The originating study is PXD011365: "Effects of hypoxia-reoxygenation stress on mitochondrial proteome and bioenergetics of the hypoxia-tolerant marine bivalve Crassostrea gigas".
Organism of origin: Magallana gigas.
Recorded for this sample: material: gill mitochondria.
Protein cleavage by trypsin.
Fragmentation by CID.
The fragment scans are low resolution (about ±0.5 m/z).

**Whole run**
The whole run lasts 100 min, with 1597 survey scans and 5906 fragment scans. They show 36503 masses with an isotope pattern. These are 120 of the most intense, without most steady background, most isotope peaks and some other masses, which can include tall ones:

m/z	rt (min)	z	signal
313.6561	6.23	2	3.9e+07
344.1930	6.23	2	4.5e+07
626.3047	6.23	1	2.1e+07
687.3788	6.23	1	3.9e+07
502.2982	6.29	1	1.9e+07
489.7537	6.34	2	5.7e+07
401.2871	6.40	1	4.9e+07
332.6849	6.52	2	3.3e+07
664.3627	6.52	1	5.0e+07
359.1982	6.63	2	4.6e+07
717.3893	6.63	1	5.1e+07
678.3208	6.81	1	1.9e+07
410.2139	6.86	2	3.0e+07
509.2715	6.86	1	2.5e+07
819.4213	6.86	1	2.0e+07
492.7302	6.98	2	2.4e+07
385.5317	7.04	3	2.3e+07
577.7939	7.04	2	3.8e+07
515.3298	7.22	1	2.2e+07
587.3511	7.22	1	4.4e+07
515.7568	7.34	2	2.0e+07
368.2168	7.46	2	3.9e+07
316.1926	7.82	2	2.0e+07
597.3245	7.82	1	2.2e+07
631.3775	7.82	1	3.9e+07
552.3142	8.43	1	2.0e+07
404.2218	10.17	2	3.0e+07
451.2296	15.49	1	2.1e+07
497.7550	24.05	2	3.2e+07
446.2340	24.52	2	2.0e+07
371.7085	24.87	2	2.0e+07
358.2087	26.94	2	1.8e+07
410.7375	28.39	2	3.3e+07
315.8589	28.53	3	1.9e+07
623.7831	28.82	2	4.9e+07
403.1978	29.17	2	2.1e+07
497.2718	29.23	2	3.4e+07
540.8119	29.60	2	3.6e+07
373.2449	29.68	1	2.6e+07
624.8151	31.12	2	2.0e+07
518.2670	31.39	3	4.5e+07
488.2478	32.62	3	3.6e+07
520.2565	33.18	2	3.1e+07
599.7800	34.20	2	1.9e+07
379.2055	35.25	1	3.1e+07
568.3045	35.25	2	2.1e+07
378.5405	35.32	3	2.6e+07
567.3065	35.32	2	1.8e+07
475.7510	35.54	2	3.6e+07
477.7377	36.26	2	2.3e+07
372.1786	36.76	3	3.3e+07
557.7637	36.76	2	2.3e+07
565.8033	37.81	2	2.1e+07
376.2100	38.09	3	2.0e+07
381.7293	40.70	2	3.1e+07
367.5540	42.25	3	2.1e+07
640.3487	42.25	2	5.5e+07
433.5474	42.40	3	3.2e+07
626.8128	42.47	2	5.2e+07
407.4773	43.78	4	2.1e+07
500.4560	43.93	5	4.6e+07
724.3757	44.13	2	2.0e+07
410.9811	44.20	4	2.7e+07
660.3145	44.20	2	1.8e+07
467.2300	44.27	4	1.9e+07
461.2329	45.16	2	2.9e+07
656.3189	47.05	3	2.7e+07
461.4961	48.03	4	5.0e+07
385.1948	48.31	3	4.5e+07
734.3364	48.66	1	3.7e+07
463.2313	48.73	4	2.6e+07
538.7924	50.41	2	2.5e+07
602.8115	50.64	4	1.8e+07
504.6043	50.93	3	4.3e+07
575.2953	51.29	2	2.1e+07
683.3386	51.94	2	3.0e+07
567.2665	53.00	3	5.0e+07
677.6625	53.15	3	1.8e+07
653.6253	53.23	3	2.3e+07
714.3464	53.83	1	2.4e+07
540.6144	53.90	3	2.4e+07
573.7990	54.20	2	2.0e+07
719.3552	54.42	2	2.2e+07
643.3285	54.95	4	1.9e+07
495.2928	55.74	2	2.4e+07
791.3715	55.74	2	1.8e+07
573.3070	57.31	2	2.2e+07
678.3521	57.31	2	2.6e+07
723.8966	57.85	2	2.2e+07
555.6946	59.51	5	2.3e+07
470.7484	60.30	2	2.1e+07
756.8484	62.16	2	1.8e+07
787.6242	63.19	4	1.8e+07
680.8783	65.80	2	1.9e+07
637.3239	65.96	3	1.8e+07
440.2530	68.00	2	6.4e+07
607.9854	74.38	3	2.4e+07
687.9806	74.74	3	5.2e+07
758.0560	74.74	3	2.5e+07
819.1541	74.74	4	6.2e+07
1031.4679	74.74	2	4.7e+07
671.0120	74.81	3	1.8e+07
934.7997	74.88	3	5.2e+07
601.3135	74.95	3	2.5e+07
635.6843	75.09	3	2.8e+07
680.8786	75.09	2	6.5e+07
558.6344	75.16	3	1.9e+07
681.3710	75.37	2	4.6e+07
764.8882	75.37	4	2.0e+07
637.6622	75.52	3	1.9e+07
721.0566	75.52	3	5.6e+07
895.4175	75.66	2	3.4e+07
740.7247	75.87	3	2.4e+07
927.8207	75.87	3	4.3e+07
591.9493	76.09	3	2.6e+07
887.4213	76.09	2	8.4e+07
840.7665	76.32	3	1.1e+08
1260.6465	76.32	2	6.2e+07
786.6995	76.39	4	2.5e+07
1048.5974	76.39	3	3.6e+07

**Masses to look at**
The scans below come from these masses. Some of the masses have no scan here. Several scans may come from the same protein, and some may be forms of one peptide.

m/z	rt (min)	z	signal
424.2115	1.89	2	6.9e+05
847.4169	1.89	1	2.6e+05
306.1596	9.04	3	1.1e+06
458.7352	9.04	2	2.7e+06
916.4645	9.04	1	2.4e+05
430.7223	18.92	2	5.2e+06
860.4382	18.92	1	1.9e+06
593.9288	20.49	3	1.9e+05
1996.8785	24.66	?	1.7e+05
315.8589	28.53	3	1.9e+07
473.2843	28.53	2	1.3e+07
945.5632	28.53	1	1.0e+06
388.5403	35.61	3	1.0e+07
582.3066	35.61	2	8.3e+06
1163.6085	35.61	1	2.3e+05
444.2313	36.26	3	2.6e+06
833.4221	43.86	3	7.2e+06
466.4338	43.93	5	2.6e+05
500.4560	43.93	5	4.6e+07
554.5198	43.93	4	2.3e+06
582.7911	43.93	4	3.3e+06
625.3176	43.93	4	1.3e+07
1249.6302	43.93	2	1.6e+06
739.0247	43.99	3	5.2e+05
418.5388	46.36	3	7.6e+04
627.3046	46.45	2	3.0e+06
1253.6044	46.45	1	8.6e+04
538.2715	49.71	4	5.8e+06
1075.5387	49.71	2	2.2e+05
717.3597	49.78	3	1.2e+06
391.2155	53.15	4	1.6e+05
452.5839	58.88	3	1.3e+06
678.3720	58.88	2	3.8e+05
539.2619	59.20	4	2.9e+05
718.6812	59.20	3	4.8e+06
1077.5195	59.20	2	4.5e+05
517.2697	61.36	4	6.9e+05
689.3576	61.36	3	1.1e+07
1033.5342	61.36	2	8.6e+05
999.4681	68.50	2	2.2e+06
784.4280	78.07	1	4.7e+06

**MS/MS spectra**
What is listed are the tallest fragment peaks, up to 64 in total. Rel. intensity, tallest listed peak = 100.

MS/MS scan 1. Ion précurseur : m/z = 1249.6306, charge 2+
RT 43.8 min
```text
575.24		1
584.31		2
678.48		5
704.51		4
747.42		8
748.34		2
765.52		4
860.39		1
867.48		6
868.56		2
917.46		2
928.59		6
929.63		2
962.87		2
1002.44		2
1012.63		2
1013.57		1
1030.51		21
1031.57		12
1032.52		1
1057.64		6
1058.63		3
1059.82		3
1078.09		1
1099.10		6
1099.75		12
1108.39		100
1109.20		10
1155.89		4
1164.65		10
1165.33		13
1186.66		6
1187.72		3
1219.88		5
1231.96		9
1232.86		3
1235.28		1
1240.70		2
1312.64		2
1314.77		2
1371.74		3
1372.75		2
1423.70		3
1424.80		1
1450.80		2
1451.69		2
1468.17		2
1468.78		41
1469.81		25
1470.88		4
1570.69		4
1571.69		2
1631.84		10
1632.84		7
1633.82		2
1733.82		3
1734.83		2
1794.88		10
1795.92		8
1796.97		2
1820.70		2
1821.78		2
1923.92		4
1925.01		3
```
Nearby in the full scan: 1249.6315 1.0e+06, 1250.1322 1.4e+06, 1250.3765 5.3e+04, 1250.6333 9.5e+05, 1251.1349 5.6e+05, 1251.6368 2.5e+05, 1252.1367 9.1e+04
What each peak is: 678.48 (y6); 704.51 (b7); 747.42 (y7-H2O); 765.52 (y7); 867.48 (b8); 868.56 (b8 isotope); 928.59 (y8); 929.63 (y8 isotope); 1012.63 (b9-H2O); 1013.57 (b9-H2O isotope); 1030.51 (b9); 1031.57 (b9 isotope); 1057.64 (y9); 1058.63 (y9 isotope); 1099.10 (y19-H2O++); 1108.39 (y19++); 1164.65 (y20++); 1186.66 (y10); 1187.72 (y10 isotope); 1240.70 (prec-H2O++); 1312.64 (b12); 1371.74 (y12); 1372.75 (y12 isotope); 1423.70 (b13-H2O); 1450.80 (y13-H2O); 1468.78 (y13); 1469.81 (y13 isotope); 1570.69 (b14); 1571.69 (b14 isotope); 1631.84 (y14); 1632.84 (y14 isotope); 1733.82 (b15); 1734.83 (b15 isotope); 1794.88 (y15); 1795.92 (y15 isotope); 1923.92 (y16); 1925.01 (y16 isotope)
Hits:
1. AVLPGHEYYPGKEEYSPVIGHR, probability 99%
Protein: Cytochrome c oxidase subunit 4 (A0A8W8JWL7, Magallana gigas)

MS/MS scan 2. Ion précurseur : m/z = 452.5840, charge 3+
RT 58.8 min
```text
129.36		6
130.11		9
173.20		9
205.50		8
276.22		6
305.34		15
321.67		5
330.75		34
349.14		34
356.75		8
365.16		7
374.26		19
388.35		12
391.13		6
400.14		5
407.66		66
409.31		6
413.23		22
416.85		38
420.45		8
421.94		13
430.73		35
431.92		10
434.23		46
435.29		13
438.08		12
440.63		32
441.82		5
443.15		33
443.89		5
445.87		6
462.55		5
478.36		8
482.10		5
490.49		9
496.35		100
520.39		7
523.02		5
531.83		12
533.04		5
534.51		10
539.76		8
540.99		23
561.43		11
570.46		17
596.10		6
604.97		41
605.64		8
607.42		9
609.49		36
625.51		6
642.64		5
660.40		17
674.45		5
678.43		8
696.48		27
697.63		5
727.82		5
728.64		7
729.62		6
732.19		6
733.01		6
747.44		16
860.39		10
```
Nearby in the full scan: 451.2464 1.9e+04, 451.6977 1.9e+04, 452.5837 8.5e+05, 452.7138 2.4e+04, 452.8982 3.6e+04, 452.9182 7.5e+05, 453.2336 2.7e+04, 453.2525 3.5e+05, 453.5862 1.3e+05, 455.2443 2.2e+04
What each peak is: 130.11 (y1-NH3); 276.22 (b2); 305.34 (y5++); 330.75 (b5++); 349.14 (y3 or y6++); 374.26 (b6++); 421.94 (b7-H2O++); 430.73 (b7++); 478.36 (y4-H2O); 496.35 (y4); 531.83 (y9-H2O++); 540.99 (y9++); 604.97 (y10++); 605.64 (b10++); 609.49 (y5); 660.40 (b5); 678.43 (y6-H2O); 696.48 (y6); 697.63 (y6 isotope); 747.44 (b6); 860.39 (b7)
Hits:
1. FKPTWSIFTTK, probability 99%
Protein: Cytochrome c oxidase subunit 4 (A0A8W8JWL7, Magallana gigas)

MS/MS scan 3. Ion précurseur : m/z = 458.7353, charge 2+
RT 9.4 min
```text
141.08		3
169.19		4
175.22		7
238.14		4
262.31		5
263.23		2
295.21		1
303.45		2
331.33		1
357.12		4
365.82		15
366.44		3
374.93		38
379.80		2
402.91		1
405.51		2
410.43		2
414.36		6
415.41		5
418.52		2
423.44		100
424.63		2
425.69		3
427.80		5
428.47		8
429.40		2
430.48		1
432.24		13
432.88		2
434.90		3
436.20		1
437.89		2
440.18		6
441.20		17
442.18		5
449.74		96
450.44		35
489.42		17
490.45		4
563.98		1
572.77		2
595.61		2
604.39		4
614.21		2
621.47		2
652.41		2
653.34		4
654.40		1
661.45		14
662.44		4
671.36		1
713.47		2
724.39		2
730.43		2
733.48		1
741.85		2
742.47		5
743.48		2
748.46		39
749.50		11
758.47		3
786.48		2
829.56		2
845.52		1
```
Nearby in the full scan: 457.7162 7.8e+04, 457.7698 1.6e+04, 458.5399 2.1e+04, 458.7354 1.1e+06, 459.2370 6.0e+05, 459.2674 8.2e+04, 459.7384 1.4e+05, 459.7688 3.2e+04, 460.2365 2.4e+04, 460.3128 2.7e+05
What each peak is: 169.19 (b2); 175.22 (y1); 238.14 (b3-H2O); 365.82 (y6-H2O++); 374.93 (y6++); 423.44 (y7++); 449.74 (prec-H2O++); 489.42 (y3); 490.45 (y3 isotope); 604.39 (y4); 661.45 (y5); 662.44 (y5 isotope); 730.43 (y6-H2O); 742.47 (b7); 743.48 (b7 isotope); 748.46 (y6); 749.50 (y6 isotope)
Hits:
1. APSGDWKR, probability 99%
Protein: Cytochrome c oxidase subunit 4 (A0A8W8JWL7, Magallana gigas)

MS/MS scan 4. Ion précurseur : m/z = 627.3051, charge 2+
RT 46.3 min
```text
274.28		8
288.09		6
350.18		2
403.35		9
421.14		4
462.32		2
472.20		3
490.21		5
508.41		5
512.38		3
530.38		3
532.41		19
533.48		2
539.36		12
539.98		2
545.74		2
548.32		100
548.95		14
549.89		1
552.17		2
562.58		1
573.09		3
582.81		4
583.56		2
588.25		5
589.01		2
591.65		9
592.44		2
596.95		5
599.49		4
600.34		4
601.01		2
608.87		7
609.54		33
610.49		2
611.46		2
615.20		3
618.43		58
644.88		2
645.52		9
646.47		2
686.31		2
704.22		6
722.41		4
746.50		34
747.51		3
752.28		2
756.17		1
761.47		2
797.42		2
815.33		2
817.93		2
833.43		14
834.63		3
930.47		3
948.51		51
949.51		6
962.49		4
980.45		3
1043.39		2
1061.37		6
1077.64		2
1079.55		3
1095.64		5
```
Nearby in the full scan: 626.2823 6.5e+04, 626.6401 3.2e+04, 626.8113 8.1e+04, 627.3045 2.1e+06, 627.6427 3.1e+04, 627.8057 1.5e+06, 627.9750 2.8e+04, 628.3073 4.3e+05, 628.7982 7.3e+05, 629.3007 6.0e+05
What each peak is: 274.28 (y2); 288.09 (b3-H2O); 403.35 (y3); 421.14 (b4); 490.21 (b5-H2O); 508.41 (b5); 532.41 (y4); 533.48 (y4 isotope); 539.36 (y9-H2O++); 548.32 (y9++); 609.54 (b6); 610.49 (b6 isotope); 618.43 (prec-H2O++); 645.52 (y5); 646.47 (y5 isotope); 722.41 (b7); 746.50 (y6); 747.51 (y6 isotope); 833.43 (y7 or b8-H2O); 930.47 (y8-H2O); 948.51 (y8); 949.51 (y8 isotope); 962.49 (b9-H2O); 980.45 (b9); 1077.64 (y9-H2O); 1079.55 (b10); 1095.64 (y9)
Hits:
1. ASFN(+0.98)STLEEVR, probability 99%
Protein: Cytochrome c oxidase subunit 4 (A0A8W8JWL7, Magallana gigas)

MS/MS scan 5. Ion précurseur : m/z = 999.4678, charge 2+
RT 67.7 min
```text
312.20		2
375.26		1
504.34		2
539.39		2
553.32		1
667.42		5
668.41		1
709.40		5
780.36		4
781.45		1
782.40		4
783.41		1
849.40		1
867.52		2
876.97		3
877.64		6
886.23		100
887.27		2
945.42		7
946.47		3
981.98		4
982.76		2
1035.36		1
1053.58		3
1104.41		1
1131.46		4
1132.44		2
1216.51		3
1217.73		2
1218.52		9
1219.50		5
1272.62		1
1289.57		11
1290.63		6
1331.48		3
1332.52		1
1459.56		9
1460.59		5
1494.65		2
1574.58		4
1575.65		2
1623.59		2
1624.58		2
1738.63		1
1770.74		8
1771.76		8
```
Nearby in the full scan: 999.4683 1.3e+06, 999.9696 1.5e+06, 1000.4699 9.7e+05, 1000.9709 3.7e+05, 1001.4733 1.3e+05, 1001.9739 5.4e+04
What each peak is: 375.26 (y3); 667.42 (y5); 668.41 (y5 isotope); 709.40 (b7); 780.36 (b8); 781.45 (b8 isotope); 782.40 (y6); 783.41 (y6 isotope); 849.40 (b9-H2O); 867.52 (b9); 876.97 (y15-H2O++); 886.23 (y15++); 945.42 (y7); 946.47 (y7 isotope); 1053.58 (b10); 1131.46 (y8); 1132.44 (y8 isotope); 1216.51 (b11); 1218.52 (y9); 1219.50 (y9 isotope); 1289.57 (y10); 1290.63 (y10 isotope); 1331.48 (b12); 1332.52 (b12 isotope); 1459.56 (y12); 1460.59 (y12 isotope); 1494.65 (b13); 1574.58 (y13); 1575.65 (y13 isotope); 1770.74 (y15); 1771.76 (y15 isotope)
Hits:
1. VQPVDGIASWYDYENNK, probability 99%
Protein: Cytochrome c oxidase subunit 4 (A0A8W8JWL7, Magallana gigas)

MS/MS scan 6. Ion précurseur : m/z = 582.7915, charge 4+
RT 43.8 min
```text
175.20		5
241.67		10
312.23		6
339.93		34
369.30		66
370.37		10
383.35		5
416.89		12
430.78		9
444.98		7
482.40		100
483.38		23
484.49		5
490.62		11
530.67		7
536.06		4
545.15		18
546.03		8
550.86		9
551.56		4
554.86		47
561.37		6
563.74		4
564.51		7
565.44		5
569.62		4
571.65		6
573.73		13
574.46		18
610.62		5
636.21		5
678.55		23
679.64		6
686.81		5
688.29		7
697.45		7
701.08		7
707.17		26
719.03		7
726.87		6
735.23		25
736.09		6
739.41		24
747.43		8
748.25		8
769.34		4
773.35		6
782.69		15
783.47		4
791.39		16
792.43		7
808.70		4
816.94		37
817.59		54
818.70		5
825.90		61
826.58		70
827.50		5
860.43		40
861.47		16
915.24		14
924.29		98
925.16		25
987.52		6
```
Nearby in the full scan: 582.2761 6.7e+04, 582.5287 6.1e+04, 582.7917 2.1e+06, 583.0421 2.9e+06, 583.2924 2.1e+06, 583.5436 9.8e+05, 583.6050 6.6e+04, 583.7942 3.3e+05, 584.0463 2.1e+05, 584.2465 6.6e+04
Relative to scan 1, this peptide measures about 170.11 Da lighter. The two peak together, so the shorter may have broken off the longer in the ion source. Recurring here: that scan's y6. Moved by the same mass: that scan's b8 to 697.45 (b6 here), b9 to 860.43 (b7 here).
What each peak is: 175.20 (y1); 241.67 (y4++); 312.23 (y2); 339.93 (y6++); 369.30 (y3); 370.37 (y3 isotope); 383.35 (y7++); 430.78 (b7++); 482.40 (y4); 483.38 (y4 isotope); 490.62 (y13+++); 564.51 (y5-NH3); 678.55 (y6); 679.64 (y6 isotope); 697.45 (b6); 707.17 (y18+++); 735.23 (y13++); 739.41 (y19+++); 747.43 (y7-H2O); 782.69 (b13++); 825.90 (b14++); 860.43 (b7); 861.47 (b7 isotope); 915.24 (b16-H2O++); 924.29 (b16++)
Hits:
1. LPGHEYYPGKEEYSPVIGHR, probability 99%
Protein: Cytochrome c oxidase subunit 4 (A0A8W8JWL7, Magallana gigas)

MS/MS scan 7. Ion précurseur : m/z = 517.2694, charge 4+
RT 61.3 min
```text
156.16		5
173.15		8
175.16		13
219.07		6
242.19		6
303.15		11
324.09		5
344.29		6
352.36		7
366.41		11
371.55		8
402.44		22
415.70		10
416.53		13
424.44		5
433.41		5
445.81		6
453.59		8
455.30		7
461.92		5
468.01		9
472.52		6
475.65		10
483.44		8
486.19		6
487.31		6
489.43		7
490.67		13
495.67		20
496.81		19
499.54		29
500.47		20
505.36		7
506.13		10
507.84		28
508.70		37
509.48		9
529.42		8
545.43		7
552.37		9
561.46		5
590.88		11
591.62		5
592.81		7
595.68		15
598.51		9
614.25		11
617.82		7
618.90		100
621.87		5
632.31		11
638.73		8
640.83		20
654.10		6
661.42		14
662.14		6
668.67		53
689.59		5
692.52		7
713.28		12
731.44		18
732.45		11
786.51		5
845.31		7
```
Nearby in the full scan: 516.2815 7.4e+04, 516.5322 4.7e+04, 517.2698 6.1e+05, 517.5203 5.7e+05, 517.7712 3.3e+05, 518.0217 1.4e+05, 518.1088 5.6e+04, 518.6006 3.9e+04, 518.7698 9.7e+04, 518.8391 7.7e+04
What each peak is: 173.15 (a2); 175.16 (y1); 303.15 (y2); 416.53 (y3); 461.92 (y7++); 508.70 (b9++); 529.42 (y4); 545.43 (b5); 561.46 (y9++); 618.90 (y10++); 668.67 (y11++); 692.52 (y5); 731.44 (b6)
Hits:
1. TVTNEWVDAQTEYLIKR, probability 99%
Protein: Cytochrome c oxidase subunit 4 (A0A8W8JWL7, Magallana gigas)

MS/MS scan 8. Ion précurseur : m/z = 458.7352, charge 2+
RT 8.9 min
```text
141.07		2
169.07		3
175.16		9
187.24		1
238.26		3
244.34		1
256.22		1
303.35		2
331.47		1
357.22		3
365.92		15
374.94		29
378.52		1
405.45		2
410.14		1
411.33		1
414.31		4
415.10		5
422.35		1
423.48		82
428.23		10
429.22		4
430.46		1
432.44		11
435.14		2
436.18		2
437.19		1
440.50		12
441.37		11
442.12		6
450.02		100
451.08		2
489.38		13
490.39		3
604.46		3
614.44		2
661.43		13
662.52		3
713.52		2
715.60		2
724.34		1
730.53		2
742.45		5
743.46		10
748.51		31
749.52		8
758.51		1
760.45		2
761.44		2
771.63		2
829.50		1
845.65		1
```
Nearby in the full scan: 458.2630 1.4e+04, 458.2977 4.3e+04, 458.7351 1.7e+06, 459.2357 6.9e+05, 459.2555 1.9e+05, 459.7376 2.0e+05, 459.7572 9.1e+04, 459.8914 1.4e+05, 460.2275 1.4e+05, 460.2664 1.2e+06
Same precursor as scan 3. Recurring here: that scan's b7, y1, y3, y4, y5, y6, y6++ and y7++.
What each peak is: 141.07 (a2); 169.07 (b2); 175.16 (y1); 238.26 (b3-H2O); 365.92 (y6-H2O++); 374.94 (y6++); 414.31 (y7-H2O++); 423.48 (y7++); 428.23 (b5); 429.22 (b5 isotope); 450.02 (prec-H2O++); 489.38 (y3); 490.39 (y3 isotope); 604.46 (y4); 614.44 (b6); 661.43 (y5); 662.52 (y5 isotope); 742.45 (b7); 748.51 (y6); 749.52 (y6 isotope)
Hits:
1. APSGDWKR, probability 99%
Protein: Cytochrome c oxidase subunit 4 (A0A8W8JWL7, Magallana gigas)

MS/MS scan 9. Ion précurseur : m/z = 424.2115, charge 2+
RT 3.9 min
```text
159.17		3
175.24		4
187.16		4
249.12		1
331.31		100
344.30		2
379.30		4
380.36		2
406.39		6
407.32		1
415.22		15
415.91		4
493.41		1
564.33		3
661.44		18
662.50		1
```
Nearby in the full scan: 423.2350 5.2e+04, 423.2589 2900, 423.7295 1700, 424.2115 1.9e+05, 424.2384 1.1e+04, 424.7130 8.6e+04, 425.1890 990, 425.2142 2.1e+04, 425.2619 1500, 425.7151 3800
What each peak is: 159.17 (a2); 187.16 (b2); 331.31 (y7++); 415.22 (prec-H2O++); 564.33 (y6); 661.44 (y7); 662.50 (y7 isotope)
Hits:
1. DAPATTGSK, probability 90%
Protein: Cytochrome c oxidase subunit 4 (A0A8W8JWL7, Magallana gigas)

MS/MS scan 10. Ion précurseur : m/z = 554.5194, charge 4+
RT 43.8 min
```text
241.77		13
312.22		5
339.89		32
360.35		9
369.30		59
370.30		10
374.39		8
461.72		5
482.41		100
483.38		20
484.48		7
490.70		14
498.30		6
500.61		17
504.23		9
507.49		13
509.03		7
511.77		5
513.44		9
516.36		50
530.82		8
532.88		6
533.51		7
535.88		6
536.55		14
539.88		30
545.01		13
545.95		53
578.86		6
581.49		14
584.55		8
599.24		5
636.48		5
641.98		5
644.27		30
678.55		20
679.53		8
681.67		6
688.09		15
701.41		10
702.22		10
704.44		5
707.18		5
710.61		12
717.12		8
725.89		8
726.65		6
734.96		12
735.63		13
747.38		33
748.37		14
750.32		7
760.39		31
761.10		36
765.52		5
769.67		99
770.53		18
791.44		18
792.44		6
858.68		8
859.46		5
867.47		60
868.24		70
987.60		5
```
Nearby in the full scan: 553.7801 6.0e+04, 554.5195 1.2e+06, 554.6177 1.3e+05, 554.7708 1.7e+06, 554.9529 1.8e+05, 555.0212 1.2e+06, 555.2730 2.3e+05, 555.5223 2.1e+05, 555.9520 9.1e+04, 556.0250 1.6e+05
Against scan 6, the neutral mass is about 113.09 Da lighter. The two peak together, so the shorter may have broken off the longer in the ion source. Recurring here: scan 6's y2, y3, y4, y4++, y6, y6++, y13++ and y13+++. Moved by the same mass, divided by the ion's charge: that scan's b7 to 747.38 (b6 here), b13++ to 725.89 (b12++ here), b14++ to 769.67 (b13++ here), b16++ to 867.47 (b15++ here).
What each peak is: 241.77 (y4++); 312.22 (y2); 339.89 (y6++); 369.30 (y3); 370.30 (y3 isotope); 482.41 (y4); 483.38 (y4 isotope); 490.70 (y13+++); 513.44 (b13+++); 545.95 (b14+++); 581.49 (y5); 644.27 (b11++); 678.55 (y6); 679.53 (y6 isotope); 688.09 (y17+++); 725.89 (b12++); 734.96 (y13++); 747.38 (b6); 748.37 (b6 isotope); 760.39 (b13-H2O++); 765.52 (y7); 769.67 (b13++); 858.68 (b15-H2O++); 867.47 (b15++)
Hits:
1. PGHEYYPGKEEYSPVIGHR, probability 99%
Protein: Cytochrome c oxidase subunit 4 (A0A8W8JWL7, Magallana gigas)

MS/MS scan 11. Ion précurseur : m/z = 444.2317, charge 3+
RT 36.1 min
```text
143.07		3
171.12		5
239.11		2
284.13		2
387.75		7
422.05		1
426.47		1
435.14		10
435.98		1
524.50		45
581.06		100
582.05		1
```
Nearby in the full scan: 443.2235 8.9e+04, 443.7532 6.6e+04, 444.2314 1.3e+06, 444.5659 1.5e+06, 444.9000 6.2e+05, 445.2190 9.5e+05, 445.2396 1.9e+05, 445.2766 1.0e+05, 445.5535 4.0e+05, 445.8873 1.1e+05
What each peak is: 143.07 (a2); 171.12 (b2); 387.75 (y10+++); 524.50 (y9++); 581.06 (y10++)
Hits:
1. AVLPGHEYYPGK, probability 60%
Protein: Cytochrome c oxidase subunit 4 (A0A8W8JWL7, Magallana gigas), if the peptide is right

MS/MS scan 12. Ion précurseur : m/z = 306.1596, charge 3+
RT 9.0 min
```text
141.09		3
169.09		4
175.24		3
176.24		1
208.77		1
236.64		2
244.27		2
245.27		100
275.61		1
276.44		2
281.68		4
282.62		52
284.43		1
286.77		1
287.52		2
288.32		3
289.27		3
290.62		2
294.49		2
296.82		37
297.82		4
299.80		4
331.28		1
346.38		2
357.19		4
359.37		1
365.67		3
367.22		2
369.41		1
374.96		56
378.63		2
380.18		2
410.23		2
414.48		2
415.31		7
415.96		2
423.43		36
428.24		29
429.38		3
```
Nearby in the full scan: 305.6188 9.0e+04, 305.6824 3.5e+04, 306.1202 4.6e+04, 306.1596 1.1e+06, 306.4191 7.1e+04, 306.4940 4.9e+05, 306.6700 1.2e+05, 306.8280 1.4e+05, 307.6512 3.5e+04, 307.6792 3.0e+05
The same neutral mass as scan 3, in a different charge state and at about the same time. Recurring here: scan 3's b2, y1, y6++ and y7++.
What each peak is: 169.09 (b2); 175.24 (y1); 245.27 (y3++); 282.62 (y7+++); 374.96 (y6++); 423.43 (y7++); 428.24 (b5); 429.38 (b5 isotope)
Hits:
1. APSGDWKR, probability 99%
Protein: Cytochrome c oxidase subunit 4 (A0A8W8JWL7, Magallana gigas)

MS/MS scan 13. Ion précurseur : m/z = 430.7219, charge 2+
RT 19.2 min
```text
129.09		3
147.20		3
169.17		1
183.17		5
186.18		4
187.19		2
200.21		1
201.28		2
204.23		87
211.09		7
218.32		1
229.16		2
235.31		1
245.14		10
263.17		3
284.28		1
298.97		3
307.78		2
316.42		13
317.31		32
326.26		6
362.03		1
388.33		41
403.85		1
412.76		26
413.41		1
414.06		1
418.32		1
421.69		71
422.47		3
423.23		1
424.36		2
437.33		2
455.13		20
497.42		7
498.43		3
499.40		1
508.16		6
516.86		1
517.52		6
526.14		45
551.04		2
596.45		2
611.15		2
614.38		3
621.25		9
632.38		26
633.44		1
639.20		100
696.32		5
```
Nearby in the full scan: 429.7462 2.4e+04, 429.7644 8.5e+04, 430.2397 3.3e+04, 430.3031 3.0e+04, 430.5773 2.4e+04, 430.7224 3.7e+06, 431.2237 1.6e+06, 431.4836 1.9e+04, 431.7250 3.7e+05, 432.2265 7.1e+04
What each peak is: 129.09 (y1-H2O); 147.20 (y1); 186.18 (y2-H2O); 204.23 (y2); 211.09 (b2-H2O); 316.42 (a3 or y6++); 317.31 (y3); 326.26 (b3-H2O); 388.33 (y4); 421.69 (prec-H2O++); 455.13 (b4-H2O); 614.38 (y6-H2O); 632.38 (y6); 633.44 (y6 isotope); 696.32 (b7-H2O)
Hits:
1. EVDEALGK, probability 99%
Protein: Cytochrome c oxidase subunit 4 (A0A8W8JWL7, Magallana gigas)

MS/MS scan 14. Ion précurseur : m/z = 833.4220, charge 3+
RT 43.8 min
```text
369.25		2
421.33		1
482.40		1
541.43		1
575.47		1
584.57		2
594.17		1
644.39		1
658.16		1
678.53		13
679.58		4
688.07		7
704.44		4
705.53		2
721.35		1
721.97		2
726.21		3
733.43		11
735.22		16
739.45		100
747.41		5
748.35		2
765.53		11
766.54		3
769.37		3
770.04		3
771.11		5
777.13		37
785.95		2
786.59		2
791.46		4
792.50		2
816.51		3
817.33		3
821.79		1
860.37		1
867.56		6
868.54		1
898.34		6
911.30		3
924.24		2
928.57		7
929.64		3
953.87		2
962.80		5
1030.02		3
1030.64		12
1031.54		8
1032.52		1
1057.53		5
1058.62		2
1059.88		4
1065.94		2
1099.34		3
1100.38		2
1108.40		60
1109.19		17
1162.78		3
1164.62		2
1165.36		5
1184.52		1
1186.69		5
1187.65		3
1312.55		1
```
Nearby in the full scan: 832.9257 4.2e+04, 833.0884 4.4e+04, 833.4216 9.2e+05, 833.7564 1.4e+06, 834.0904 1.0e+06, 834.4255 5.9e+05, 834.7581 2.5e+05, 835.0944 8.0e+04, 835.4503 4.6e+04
Same neutral mass as scan 1, at another charge and at about the same time. The peaks in common include scan 1's b7, b8, b9, y6, y7, y8, y10 and y19++.
What each peak is: 369.25 (y3); 678.53 (y6); 679.58 (y6 isotope); 704.44 (b7); 705.53 (b7 isotope); 733.43 (y19-H2O+++ or y19-NH3+++); 735.22 (y13++); 739.45 (y19+++); 765.53 (y7); 766.54 (y7 isotope); 777.13 (y20+++ or b14-H2O++); 785.95 (b14++); 816.51 (y14++); 867.56 (b8); 868.54 (b8 isotope); 928.57 (y8); 929.64 (y8 isotope); 962.80 (y16++); 1030.64 (b9); 1031.54 (b9 isotope); 1059.88 (y18++); 1108.40 (y19++); 1162.78 (b21++); 1186.69 (y10); 1187.65 (y10 isotope)
Hits:
1. AVLPGHEYYPGKEEYSPVIGHR, probability 99%
Protein: Cytochrome c oxidase subunit 4 (A0A8W8JWL7, Magallana gigas)

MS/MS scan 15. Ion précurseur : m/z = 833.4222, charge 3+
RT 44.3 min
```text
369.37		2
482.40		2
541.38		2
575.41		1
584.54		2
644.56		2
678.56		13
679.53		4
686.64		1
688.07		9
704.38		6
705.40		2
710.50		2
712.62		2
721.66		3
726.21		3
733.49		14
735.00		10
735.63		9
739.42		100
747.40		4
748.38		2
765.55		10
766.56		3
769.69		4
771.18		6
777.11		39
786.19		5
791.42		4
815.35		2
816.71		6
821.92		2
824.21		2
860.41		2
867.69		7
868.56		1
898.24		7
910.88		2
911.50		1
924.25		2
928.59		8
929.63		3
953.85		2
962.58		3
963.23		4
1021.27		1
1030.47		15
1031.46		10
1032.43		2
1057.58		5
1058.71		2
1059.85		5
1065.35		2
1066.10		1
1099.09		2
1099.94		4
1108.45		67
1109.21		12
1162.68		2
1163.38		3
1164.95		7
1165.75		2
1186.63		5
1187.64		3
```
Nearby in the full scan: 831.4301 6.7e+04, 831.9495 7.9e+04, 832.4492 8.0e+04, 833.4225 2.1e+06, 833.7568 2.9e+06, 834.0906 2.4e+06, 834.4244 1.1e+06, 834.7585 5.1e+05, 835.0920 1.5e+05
The same precursor as scan 14. The peaks in common include that scan's y8, y10, y13++, y14++, y16++, y18++, y19++ and y19+++.
What each peak is: 369.37 (y3); 482.40 (y4); 678.56 (y6); 679.53 (y6 isotope); 688.07 (y17+++); 704.38 (b7); 705.40 (b7 isotope); 721.66 (b13++); 733.49 (y19-H2O+++ or y19-NH3+++); 735.00 (y13++); 739.42 (y19+++); 747.40 (y7-H2O); 748.38 (y7-H2O isotope); 765.55 (y7); 766.56 (y7 isotope); 777.11 (y20+++ or b14-H2O++); 786.19 (b14++); 816.71 (y14++); 898.24 (y15++); 928.59 (y8); 929.63 (y8 isotope); 962.58 (y16++); 1030.47 (b9); 1031.46 (b9 isotope); 1057.58 (y9); 1058.71 (y9 isotope); 1059.85 (y18++); 1108.45 (y19++); 1162.68 (b21++); 1186.63 (y10); 1187.64 (y10 isotope)
Hits:
1. AVLPGHEYYPGKEEYSPVIGHR, probability 99%
Protein: Cytochrome c oxidase subunit 4 (A0A8W8JWL7, Magallana gigas)

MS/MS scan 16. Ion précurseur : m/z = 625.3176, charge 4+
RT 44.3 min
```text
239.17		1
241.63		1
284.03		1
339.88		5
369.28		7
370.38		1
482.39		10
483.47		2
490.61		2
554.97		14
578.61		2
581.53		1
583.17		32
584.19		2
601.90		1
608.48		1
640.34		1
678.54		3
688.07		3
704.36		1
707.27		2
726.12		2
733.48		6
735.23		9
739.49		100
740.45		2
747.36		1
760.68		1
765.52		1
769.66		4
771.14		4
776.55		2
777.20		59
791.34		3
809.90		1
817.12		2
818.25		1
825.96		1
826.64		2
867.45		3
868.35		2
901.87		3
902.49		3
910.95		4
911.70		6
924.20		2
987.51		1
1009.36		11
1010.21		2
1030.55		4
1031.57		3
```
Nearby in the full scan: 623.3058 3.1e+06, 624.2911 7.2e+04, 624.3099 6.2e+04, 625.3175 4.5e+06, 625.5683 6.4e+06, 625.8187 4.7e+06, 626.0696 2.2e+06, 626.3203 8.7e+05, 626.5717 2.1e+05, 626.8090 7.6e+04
Same neutral mass as scan 14, at another charge. The peaks in common include that scan's b9, y3, y6, y13++ and y19+++.
What each peak is: 339.88 (y6++); 369.28 (y3); 370.38 (y3 isotope); 482.39 (y4); 483.47 (y4 isotope); 678.54 (y6); 735.23 (y13++); 739.49 (y19+++); 777.20 (y20+++ or b14-H2O++); 910.95 (b16++); 1009.36 (b18++); 1030.55 (b9); 1031.57 (b9 isotope)
Hits:
1. AVLPGHEYYPGKEEYSPVIGHR, probability 99%
Protein: Cytochrome c oxidase subunit 4 (A0A8W8JWL7, Magallana gigas)

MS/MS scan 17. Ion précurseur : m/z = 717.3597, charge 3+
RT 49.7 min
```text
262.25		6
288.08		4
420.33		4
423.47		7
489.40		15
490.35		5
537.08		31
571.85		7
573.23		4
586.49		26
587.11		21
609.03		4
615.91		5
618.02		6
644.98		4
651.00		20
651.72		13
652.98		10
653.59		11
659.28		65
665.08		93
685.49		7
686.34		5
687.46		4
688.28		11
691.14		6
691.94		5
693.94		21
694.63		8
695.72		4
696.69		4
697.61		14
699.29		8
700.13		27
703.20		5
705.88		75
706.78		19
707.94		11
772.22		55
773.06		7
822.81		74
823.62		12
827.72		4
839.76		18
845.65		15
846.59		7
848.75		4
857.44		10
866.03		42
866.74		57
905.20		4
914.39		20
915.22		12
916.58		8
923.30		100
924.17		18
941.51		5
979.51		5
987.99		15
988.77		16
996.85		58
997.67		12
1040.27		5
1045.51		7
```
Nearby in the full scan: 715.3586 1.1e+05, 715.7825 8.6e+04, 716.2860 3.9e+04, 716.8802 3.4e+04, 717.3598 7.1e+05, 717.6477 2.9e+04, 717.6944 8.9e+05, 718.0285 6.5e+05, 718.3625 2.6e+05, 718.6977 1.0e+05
What each peak is: 288.08 (b3-H2O); 420.33 (b4); 489.40 (y3); 537.08 (y9++); 586.49 (y10++); 618.02 (b11++); 651.00 (y11++); 653.59 (b12++); 665.08 (y17+++); 693.94 (y18+++); 772.22 (y13++); 822.81 (y14++); 845.65 (y7); 846.59 (y7 isotope); 866.03 (y15++); 916.58 (y8); 923.30 (y16++); 988.77 (b18++); 996.85 (y17++); 1040.27 (y18++)
Hits:
1. ASFNSTLEEVRAPSGDWKR, probability 99%
Protein: Cytochrome c oxidase subunit 4 (A0A8W8JWL7, Magallana gigas)

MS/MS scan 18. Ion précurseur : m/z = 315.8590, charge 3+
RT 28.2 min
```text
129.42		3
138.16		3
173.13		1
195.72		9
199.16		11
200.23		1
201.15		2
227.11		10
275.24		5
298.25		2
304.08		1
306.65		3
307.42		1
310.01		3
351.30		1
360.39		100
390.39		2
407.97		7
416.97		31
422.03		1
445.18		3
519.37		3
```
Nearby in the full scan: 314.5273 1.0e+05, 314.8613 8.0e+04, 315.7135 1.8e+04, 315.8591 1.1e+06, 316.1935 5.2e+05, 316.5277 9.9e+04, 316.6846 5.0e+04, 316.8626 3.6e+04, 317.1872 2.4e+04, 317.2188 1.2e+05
What each peak is: 138.16 (y2++); 195.72 (y3++); 199.16 (a2); 227.11 (b2); 275.24 (y2); 310.01 (prec-H2O+++); 360.39 (y6++); 407.97 (y7-H2O++); 416.97 (y7++); 519.37 (y4)
Hits:
1. LLSLEDKK, probability 99%
Protein: Cytochrome c oxidase subunit 4 (A0A8W8JWL7, Magallana gigas)

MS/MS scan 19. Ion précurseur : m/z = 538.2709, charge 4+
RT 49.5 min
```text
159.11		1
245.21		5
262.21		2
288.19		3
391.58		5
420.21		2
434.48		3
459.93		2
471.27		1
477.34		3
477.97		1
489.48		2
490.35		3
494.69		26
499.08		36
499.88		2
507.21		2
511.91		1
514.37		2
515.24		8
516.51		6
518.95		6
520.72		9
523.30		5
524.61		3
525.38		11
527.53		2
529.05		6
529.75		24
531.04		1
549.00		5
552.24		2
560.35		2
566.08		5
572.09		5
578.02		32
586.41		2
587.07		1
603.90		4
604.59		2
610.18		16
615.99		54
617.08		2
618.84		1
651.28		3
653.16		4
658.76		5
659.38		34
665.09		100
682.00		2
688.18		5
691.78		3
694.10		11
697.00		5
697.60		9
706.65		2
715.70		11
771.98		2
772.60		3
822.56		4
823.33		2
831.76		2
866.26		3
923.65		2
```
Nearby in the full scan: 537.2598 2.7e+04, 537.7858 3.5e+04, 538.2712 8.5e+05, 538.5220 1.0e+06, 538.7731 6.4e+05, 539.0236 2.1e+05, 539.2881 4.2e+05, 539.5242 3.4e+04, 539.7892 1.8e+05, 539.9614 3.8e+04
The same neutral mass as scan 17, at another charge and at about the same time. Shared peaks include that scan's b4, y13++, y17+++ and y18+++.
What each peak is: 288.19 (b3-H2O); 420.21 (b4); 578.02 (y15+++); 615.99 (y16+++); 659.38 (b18+++); 665.09 (y17+++); 694.10 (y18+++); 715.70 (y12++); 771.98 (y13++)
Hits:
1. ASFNSTLEEVRAPSGDWKR, probability 99%
Protein: Cytochrome c oxidase subunit 4 (A0A8W8JWL7, Magallana gigas)

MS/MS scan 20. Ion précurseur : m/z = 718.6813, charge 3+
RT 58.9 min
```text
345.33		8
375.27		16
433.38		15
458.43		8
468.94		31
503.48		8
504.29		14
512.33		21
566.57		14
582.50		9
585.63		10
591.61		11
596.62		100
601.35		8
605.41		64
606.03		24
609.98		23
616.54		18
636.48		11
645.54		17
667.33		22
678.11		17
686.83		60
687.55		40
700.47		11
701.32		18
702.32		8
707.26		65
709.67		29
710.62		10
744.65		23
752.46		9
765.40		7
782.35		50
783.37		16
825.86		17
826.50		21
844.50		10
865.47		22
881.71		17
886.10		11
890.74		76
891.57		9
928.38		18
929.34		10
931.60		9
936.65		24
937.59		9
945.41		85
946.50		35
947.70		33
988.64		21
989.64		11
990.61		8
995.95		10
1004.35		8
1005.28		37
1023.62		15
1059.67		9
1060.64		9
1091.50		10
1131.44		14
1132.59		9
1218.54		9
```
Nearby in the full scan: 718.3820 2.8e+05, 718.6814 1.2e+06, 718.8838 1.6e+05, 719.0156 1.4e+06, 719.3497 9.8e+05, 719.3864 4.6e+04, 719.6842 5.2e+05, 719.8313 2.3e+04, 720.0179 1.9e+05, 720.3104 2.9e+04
Relative to scan 5, this peptide measures about 156.10 Da heavier. Recurring here: scan 5's y3, y5, y6, y7, y8, y9 and y15++. Moved by the same mass: scan 5's b7 to 865.47 (b8 here), b8 to 936.65 (b9 here), b9 to 1023.62 (b10 here).
What each peak is: 375.27 (y3); 433.38 (b8++); 468.94 (b9++); 503.48 (b10-H2O++); 504.29 (y4); 512.33 (b10++); 605.41 (b11++); 609.98 (y9++); 645.54 (y10++); 667.33 (y5); 686.83 (b12++); 744.65 (b13++); 752.46 (b7); 765.40 (y6-NH3); 782.35 (y6); 783.37 (y6 isotope); 825.86 (b14++); 865.47 (b8); 886.10 (y15++); 890.74 (b15++); 928.38 (y7-NH3); 929.34 (y7-NH3 isotope); 936.65 (b9); 937.59 (b9 isotope); 945.41 (y7); 946.50 (y7 isotope); 1004.35 (b17++); 1023.62 (b10); 1131.44 (y8); 1132.59 (y8 isotope); 1218.54 (y9)
Hits:
1. RVQPVDGIASWYDYENNK, probability 99%
Protein: Cytochrome c oxidase subunit 4 (A0A8W8JWL7, Magallana gigas)

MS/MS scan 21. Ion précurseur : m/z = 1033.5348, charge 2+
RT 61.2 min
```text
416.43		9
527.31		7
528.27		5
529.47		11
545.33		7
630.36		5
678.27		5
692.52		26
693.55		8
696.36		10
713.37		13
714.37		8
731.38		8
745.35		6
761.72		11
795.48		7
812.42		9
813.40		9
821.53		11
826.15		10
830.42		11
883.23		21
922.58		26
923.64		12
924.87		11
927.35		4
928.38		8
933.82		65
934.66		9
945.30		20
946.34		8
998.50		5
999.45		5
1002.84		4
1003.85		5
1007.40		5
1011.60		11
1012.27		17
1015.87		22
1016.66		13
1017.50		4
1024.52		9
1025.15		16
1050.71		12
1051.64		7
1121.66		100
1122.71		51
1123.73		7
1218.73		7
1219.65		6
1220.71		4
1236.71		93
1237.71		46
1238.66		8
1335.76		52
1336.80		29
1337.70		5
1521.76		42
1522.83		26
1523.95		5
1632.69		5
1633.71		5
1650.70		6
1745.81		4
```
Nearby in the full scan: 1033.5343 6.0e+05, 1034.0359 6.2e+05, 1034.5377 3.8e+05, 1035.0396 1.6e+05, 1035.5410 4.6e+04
The same neutral mass as scan 7, in a different charge state and at about the same time. The peaks in common include that scan's b5, b6, y3, y4 and y5.
What each peak is: 416.43 (y3); 527.31 (b5-H2O); 529.47 (y4); 545.33 (b5); 692.52 (y5); 693.55 (y5 isotope); 713.37 (b6-H2O); 731.38 (b6); 761.72 (y12++); 812.42 (b7-H2O); 813.40 (b7-NH3); 821.53 (y6); 826.15 (y13++); 830.42 (b7); 883.23 (y14++); 922.58 (y7); 923.64 (y7 isotope); 927.35 (b8-H2O); 928.38 (b8-NH3); 933.82 (y15++); 998.50 (b9-H2O); 999.45 (b9-NH3); 1024.52 (prec-H2O++); 1050.71 (y8); 1051.64 (y8 isotope); 1121.66 (y9); 1122.71 (y9 isotope); 1218.73 (y10-H2O); 1236.71 (y10); 1237.71 (y10 isotope); 1335.76 (y11); 1336.80 (y11 isotope); 1521.76 (y12); 1522.83 (y12 isotope); 1745.81 (b15-H2O)
Hits:
1. TVTNEWVDAQTEYLIKR, probability 99%
Protein: Cytochrome c oxidase subunit 4 (A0A8W8JWL7, Magallana gigas)

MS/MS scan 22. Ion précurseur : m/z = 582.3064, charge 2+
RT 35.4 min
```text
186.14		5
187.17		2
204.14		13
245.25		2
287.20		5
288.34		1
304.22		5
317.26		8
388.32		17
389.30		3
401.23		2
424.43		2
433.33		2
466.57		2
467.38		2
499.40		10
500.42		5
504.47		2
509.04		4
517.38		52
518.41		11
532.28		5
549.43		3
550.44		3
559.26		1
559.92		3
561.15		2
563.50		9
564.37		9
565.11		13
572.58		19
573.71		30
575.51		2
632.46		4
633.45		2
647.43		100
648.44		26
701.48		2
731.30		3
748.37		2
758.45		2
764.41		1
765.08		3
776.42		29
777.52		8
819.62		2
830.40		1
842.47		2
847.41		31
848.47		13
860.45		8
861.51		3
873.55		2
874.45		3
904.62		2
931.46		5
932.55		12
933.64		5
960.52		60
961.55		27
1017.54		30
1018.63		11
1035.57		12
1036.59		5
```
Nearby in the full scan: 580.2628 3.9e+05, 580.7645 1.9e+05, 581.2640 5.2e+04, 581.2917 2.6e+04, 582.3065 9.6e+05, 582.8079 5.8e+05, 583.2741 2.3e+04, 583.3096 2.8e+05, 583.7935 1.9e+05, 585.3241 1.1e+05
Compared with scan 13, this peptide measures about 303.17 Da heavier. The peaks in common include scan 13's y2, y3, y4 and y6.
What each peak is: 186.14 (y2-H2O); 204.14 (y2); 287.20 (b2-NH3); 304.22 (b2); 317.26 (y3); 388.32 (y4); 389.30 (y4 isotope); 433.33 (b3); 499.40 (y5-H2O); 500.42 (y5-H2O isotope); 509.04 (y9++); 517.38 (y5); 518.41 (y5 isotope); 532.28 (b4); 632.46 (y6); 633.45 (y6 isotope); 647.43 (b5); 648.44 (b5 isotope); 731.30 (y7); 776.42 (b6); 777.52 (b6 isotope); 842.47 (y8-H2O); 847.41 (b7); 848.47 (b7 isotope); 860.45 (y8); 861.51 (y8 isotope); 932.55 (a8); 960.52 (b8); 961.55 (b8 isotope); 1017.54 (b9); 1018.63 (b9 isotope)
Hits:
1. FREVDEALGK, probability 99%
Protein: Cytochrome c oxidase subunit 4 (A0A8W8JWL7, Magallana gigas)

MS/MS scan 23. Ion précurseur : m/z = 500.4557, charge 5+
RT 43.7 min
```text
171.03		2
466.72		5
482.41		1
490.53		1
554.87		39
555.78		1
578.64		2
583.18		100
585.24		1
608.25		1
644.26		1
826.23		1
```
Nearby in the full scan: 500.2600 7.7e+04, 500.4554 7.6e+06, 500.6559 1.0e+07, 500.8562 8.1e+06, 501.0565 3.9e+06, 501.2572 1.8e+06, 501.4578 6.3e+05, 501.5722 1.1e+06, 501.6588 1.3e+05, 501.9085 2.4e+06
What each peak is: none
Hits:
1. AVLPGHEYYPGKEEYSPVIGHR, probability 60%
Protein: Cytochrome c oxidase subunit 4 (A0A8W8JWL7, Magallana gigas), if the peptide is right

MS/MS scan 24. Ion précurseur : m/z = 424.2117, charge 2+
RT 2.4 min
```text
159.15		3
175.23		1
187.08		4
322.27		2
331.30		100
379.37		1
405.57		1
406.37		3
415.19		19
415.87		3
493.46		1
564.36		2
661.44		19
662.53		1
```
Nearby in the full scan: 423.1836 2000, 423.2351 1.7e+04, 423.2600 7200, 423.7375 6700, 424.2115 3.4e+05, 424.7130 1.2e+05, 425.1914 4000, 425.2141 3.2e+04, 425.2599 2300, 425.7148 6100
The same precursor as scan 9, but 2 min earlier. Recurring here: that scan's b2, y6, y7 and y7++.
What each peak is: 159.15 (a2); 187.08 (b2); 331.30 (y7++); 415.19 (prec-H2O++); 564.36 (y6); 661.44 (y7); 662.53 (y7 isotope)
Hits:
1. DAPATTGSK, probability 90%
Protein: Cytochrome c oxidase subunit 4 (A0A8W8JWL7, Magallana gigas)

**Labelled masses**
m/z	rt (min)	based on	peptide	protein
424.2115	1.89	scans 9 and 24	DAPATTGSK	Cytochrome c oxidase subunit 4 (A0A8W8JWL7)
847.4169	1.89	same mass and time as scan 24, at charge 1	DAPATTGSK	Cytochrome c oxidase subunit 4 (A0A8W8JWL7)
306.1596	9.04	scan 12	APSGDWKR	Cytochrome c oxidase subunit 4 (A0A8W8JWL7)
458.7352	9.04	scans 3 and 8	APSGDWKR	Cytochrome c oxidase subunit 4 (A0A8W8JWL7)
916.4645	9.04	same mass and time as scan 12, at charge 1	APSGDWKR	Cytochrome c oxidase subunit 4 (A0A8W8JWL7)
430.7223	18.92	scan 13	EVDEALGK	Cytochrome c oxidase subunit 4 (A0A8W8JWL7)
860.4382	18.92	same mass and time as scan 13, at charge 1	EVDEALGK	Cytochrome c oxidase subunit 4 (A0A8W8JWL7)
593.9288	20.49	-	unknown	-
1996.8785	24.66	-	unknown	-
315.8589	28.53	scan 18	LLSLEDKK	Cytochrome c oxidase subunit 4 (A0A8W8JWL7)
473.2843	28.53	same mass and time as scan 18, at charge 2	LLSLEDKK	Cytochrome c oxidase subunit 4 (A0A8W8JWL7)
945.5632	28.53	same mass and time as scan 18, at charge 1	LLSLEDKK	Cytochrome c oxidase subunit 4 (A0A8W8JWL7)
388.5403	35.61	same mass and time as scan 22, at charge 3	FREVDEALGK	Cytochrome c oxidase subunit 4 (A0A8W8JWL7)
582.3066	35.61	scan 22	FREVDEALGK	Cytochrome c oxidase subunit 4 (A0A8W8JWL7)
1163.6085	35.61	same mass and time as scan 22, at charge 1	FREVDEALGK	Cytochrome c oxidase subunit 4 (A0A8W8JWL7)
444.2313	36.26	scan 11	AVLPGHEYYPGK (uncertain)	Cytochrome c oxidase subunit 4 (A0A8W8JWL7), if the peptide is right
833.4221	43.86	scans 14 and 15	AVLPGHEYYPGKEEYSPVIGHR	Cytochrome c oxidase subunit 4 (A0A8W8JWL7)
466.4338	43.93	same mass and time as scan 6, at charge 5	LPGHEYYPGKEEYSPVIGHR	Cytochrome c oxidase subunit 4 (A0A8W8JWL7)
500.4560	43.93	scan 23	AVLPGHEYYPGKEEYSPVIGHR (uncertain)	Cytochrome c oxidase subunit 4 (A0A8W8JWL7), if the peptide is right
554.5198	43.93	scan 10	PGHEYYPGKEEYSPVIGHR	Cytochrome c oxidase subunit 4 (A0A8W8JWL7)
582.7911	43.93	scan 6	LPGHEYYPGKEEYSPVIGHR	Cytochrome c oxidase subunit 4 (A0A8W8JWL7)
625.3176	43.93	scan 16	AVLPGHEYYPGKEEYSPVIGHR	Cytochrome c oxidase subunit 4 (A0A8W8JWL7)
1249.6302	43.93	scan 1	AVLPGHEYYPGKEEYSPVIGHR	Cytochrome c oxidase subunit 4 (A0A8W8JWL7)
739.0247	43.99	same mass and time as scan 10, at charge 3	PGHEYYPGKEEYSPVIGHR	Cytochrome c oxidase subunit 4 (A0A8W8JWL7)
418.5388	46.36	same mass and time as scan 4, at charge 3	ASFN(+0.98)STLEEVR	Cytochrome c oxidase subunit 4 (A0A8W8JWL7)
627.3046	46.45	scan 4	ASFN(+0.98)STLEEVR	Cytochrome c oxidase subunit 4 (A0A8W8JWL7)
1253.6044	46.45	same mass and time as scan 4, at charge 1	ASFN(+0.98)STLEEVR	Cytochrome c oxidase subunit 4 (A0A8W8JWL7)
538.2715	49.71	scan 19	ASFNSTLEEVRAPSGDWKR	Cytochrome c oxidase subunit 4 (A0A8W8JWL7)
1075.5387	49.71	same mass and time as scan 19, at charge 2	ASFNSTLEEVRAPSGDWKR	Cytochrome c oxidase subunit 4 (A0A8W8JWL7)
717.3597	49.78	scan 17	ASFNSTLEEVRAPSGDWKR	Cytochrome c oxidase subunit 4 (A0A8W8JWL7)
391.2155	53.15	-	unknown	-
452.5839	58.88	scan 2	FKPTWSIFTTK	Cytochrome c oxidase subunit 4 (A0A8W8JWL7)
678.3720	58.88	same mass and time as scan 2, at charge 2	FKPTWSIFTTK	Cytochrome c oxidase subunit 4 (A0A8W8JWL7)
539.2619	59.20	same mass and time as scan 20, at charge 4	RVQPVDGIASWYDYENNK	Cytochrome c oxidase subunit 4 (A0A8W8JWL7)
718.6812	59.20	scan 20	RVQPVDGIASWYDYENNK	Cytochrome c oxidase subunit 4 (A0A8W8JWL7)
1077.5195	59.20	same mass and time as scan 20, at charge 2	RVQPVDGIASWYDYENNK	Cytochrome c oxidase subunit 4 (A0A8W8JWL7)
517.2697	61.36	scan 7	TVTNEWVDAQTEYLIKR	Cytochrome c oxidase subunit 4 (A0A8W8JWL7)
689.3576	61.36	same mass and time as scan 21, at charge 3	TVTNEWVDAQTEYLIKR	Cytochrome c oxidase subunit 4 (A0A8W8JWL7)
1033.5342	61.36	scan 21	TVTNEWVDAQTEYLIKR	Cytochrome c oxidase subunit 4 (A0A8W8JWL7)
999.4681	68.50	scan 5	VQPVDGIASWYDYENNK	Cytochrome c oxidase subunit 4 (A0A8W8JWL7)
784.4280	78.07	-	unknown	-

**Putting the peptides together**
- Scans 1, 2, 3, 4, 5, 6, 7, 8, 9, 10, 12, 13, 14, 15, 16, 17, 18, 19, 20, 21, 22 and 24: 14 peptides of Cytochrome c oxidase subunit 4 (A0A8W8JWL7, Magallana gigas). These scans cover residues 35-65, 89-98, 109-116, 121-139 and 169-214 of its 227 residues. Scans 11 and 23 may belong here too.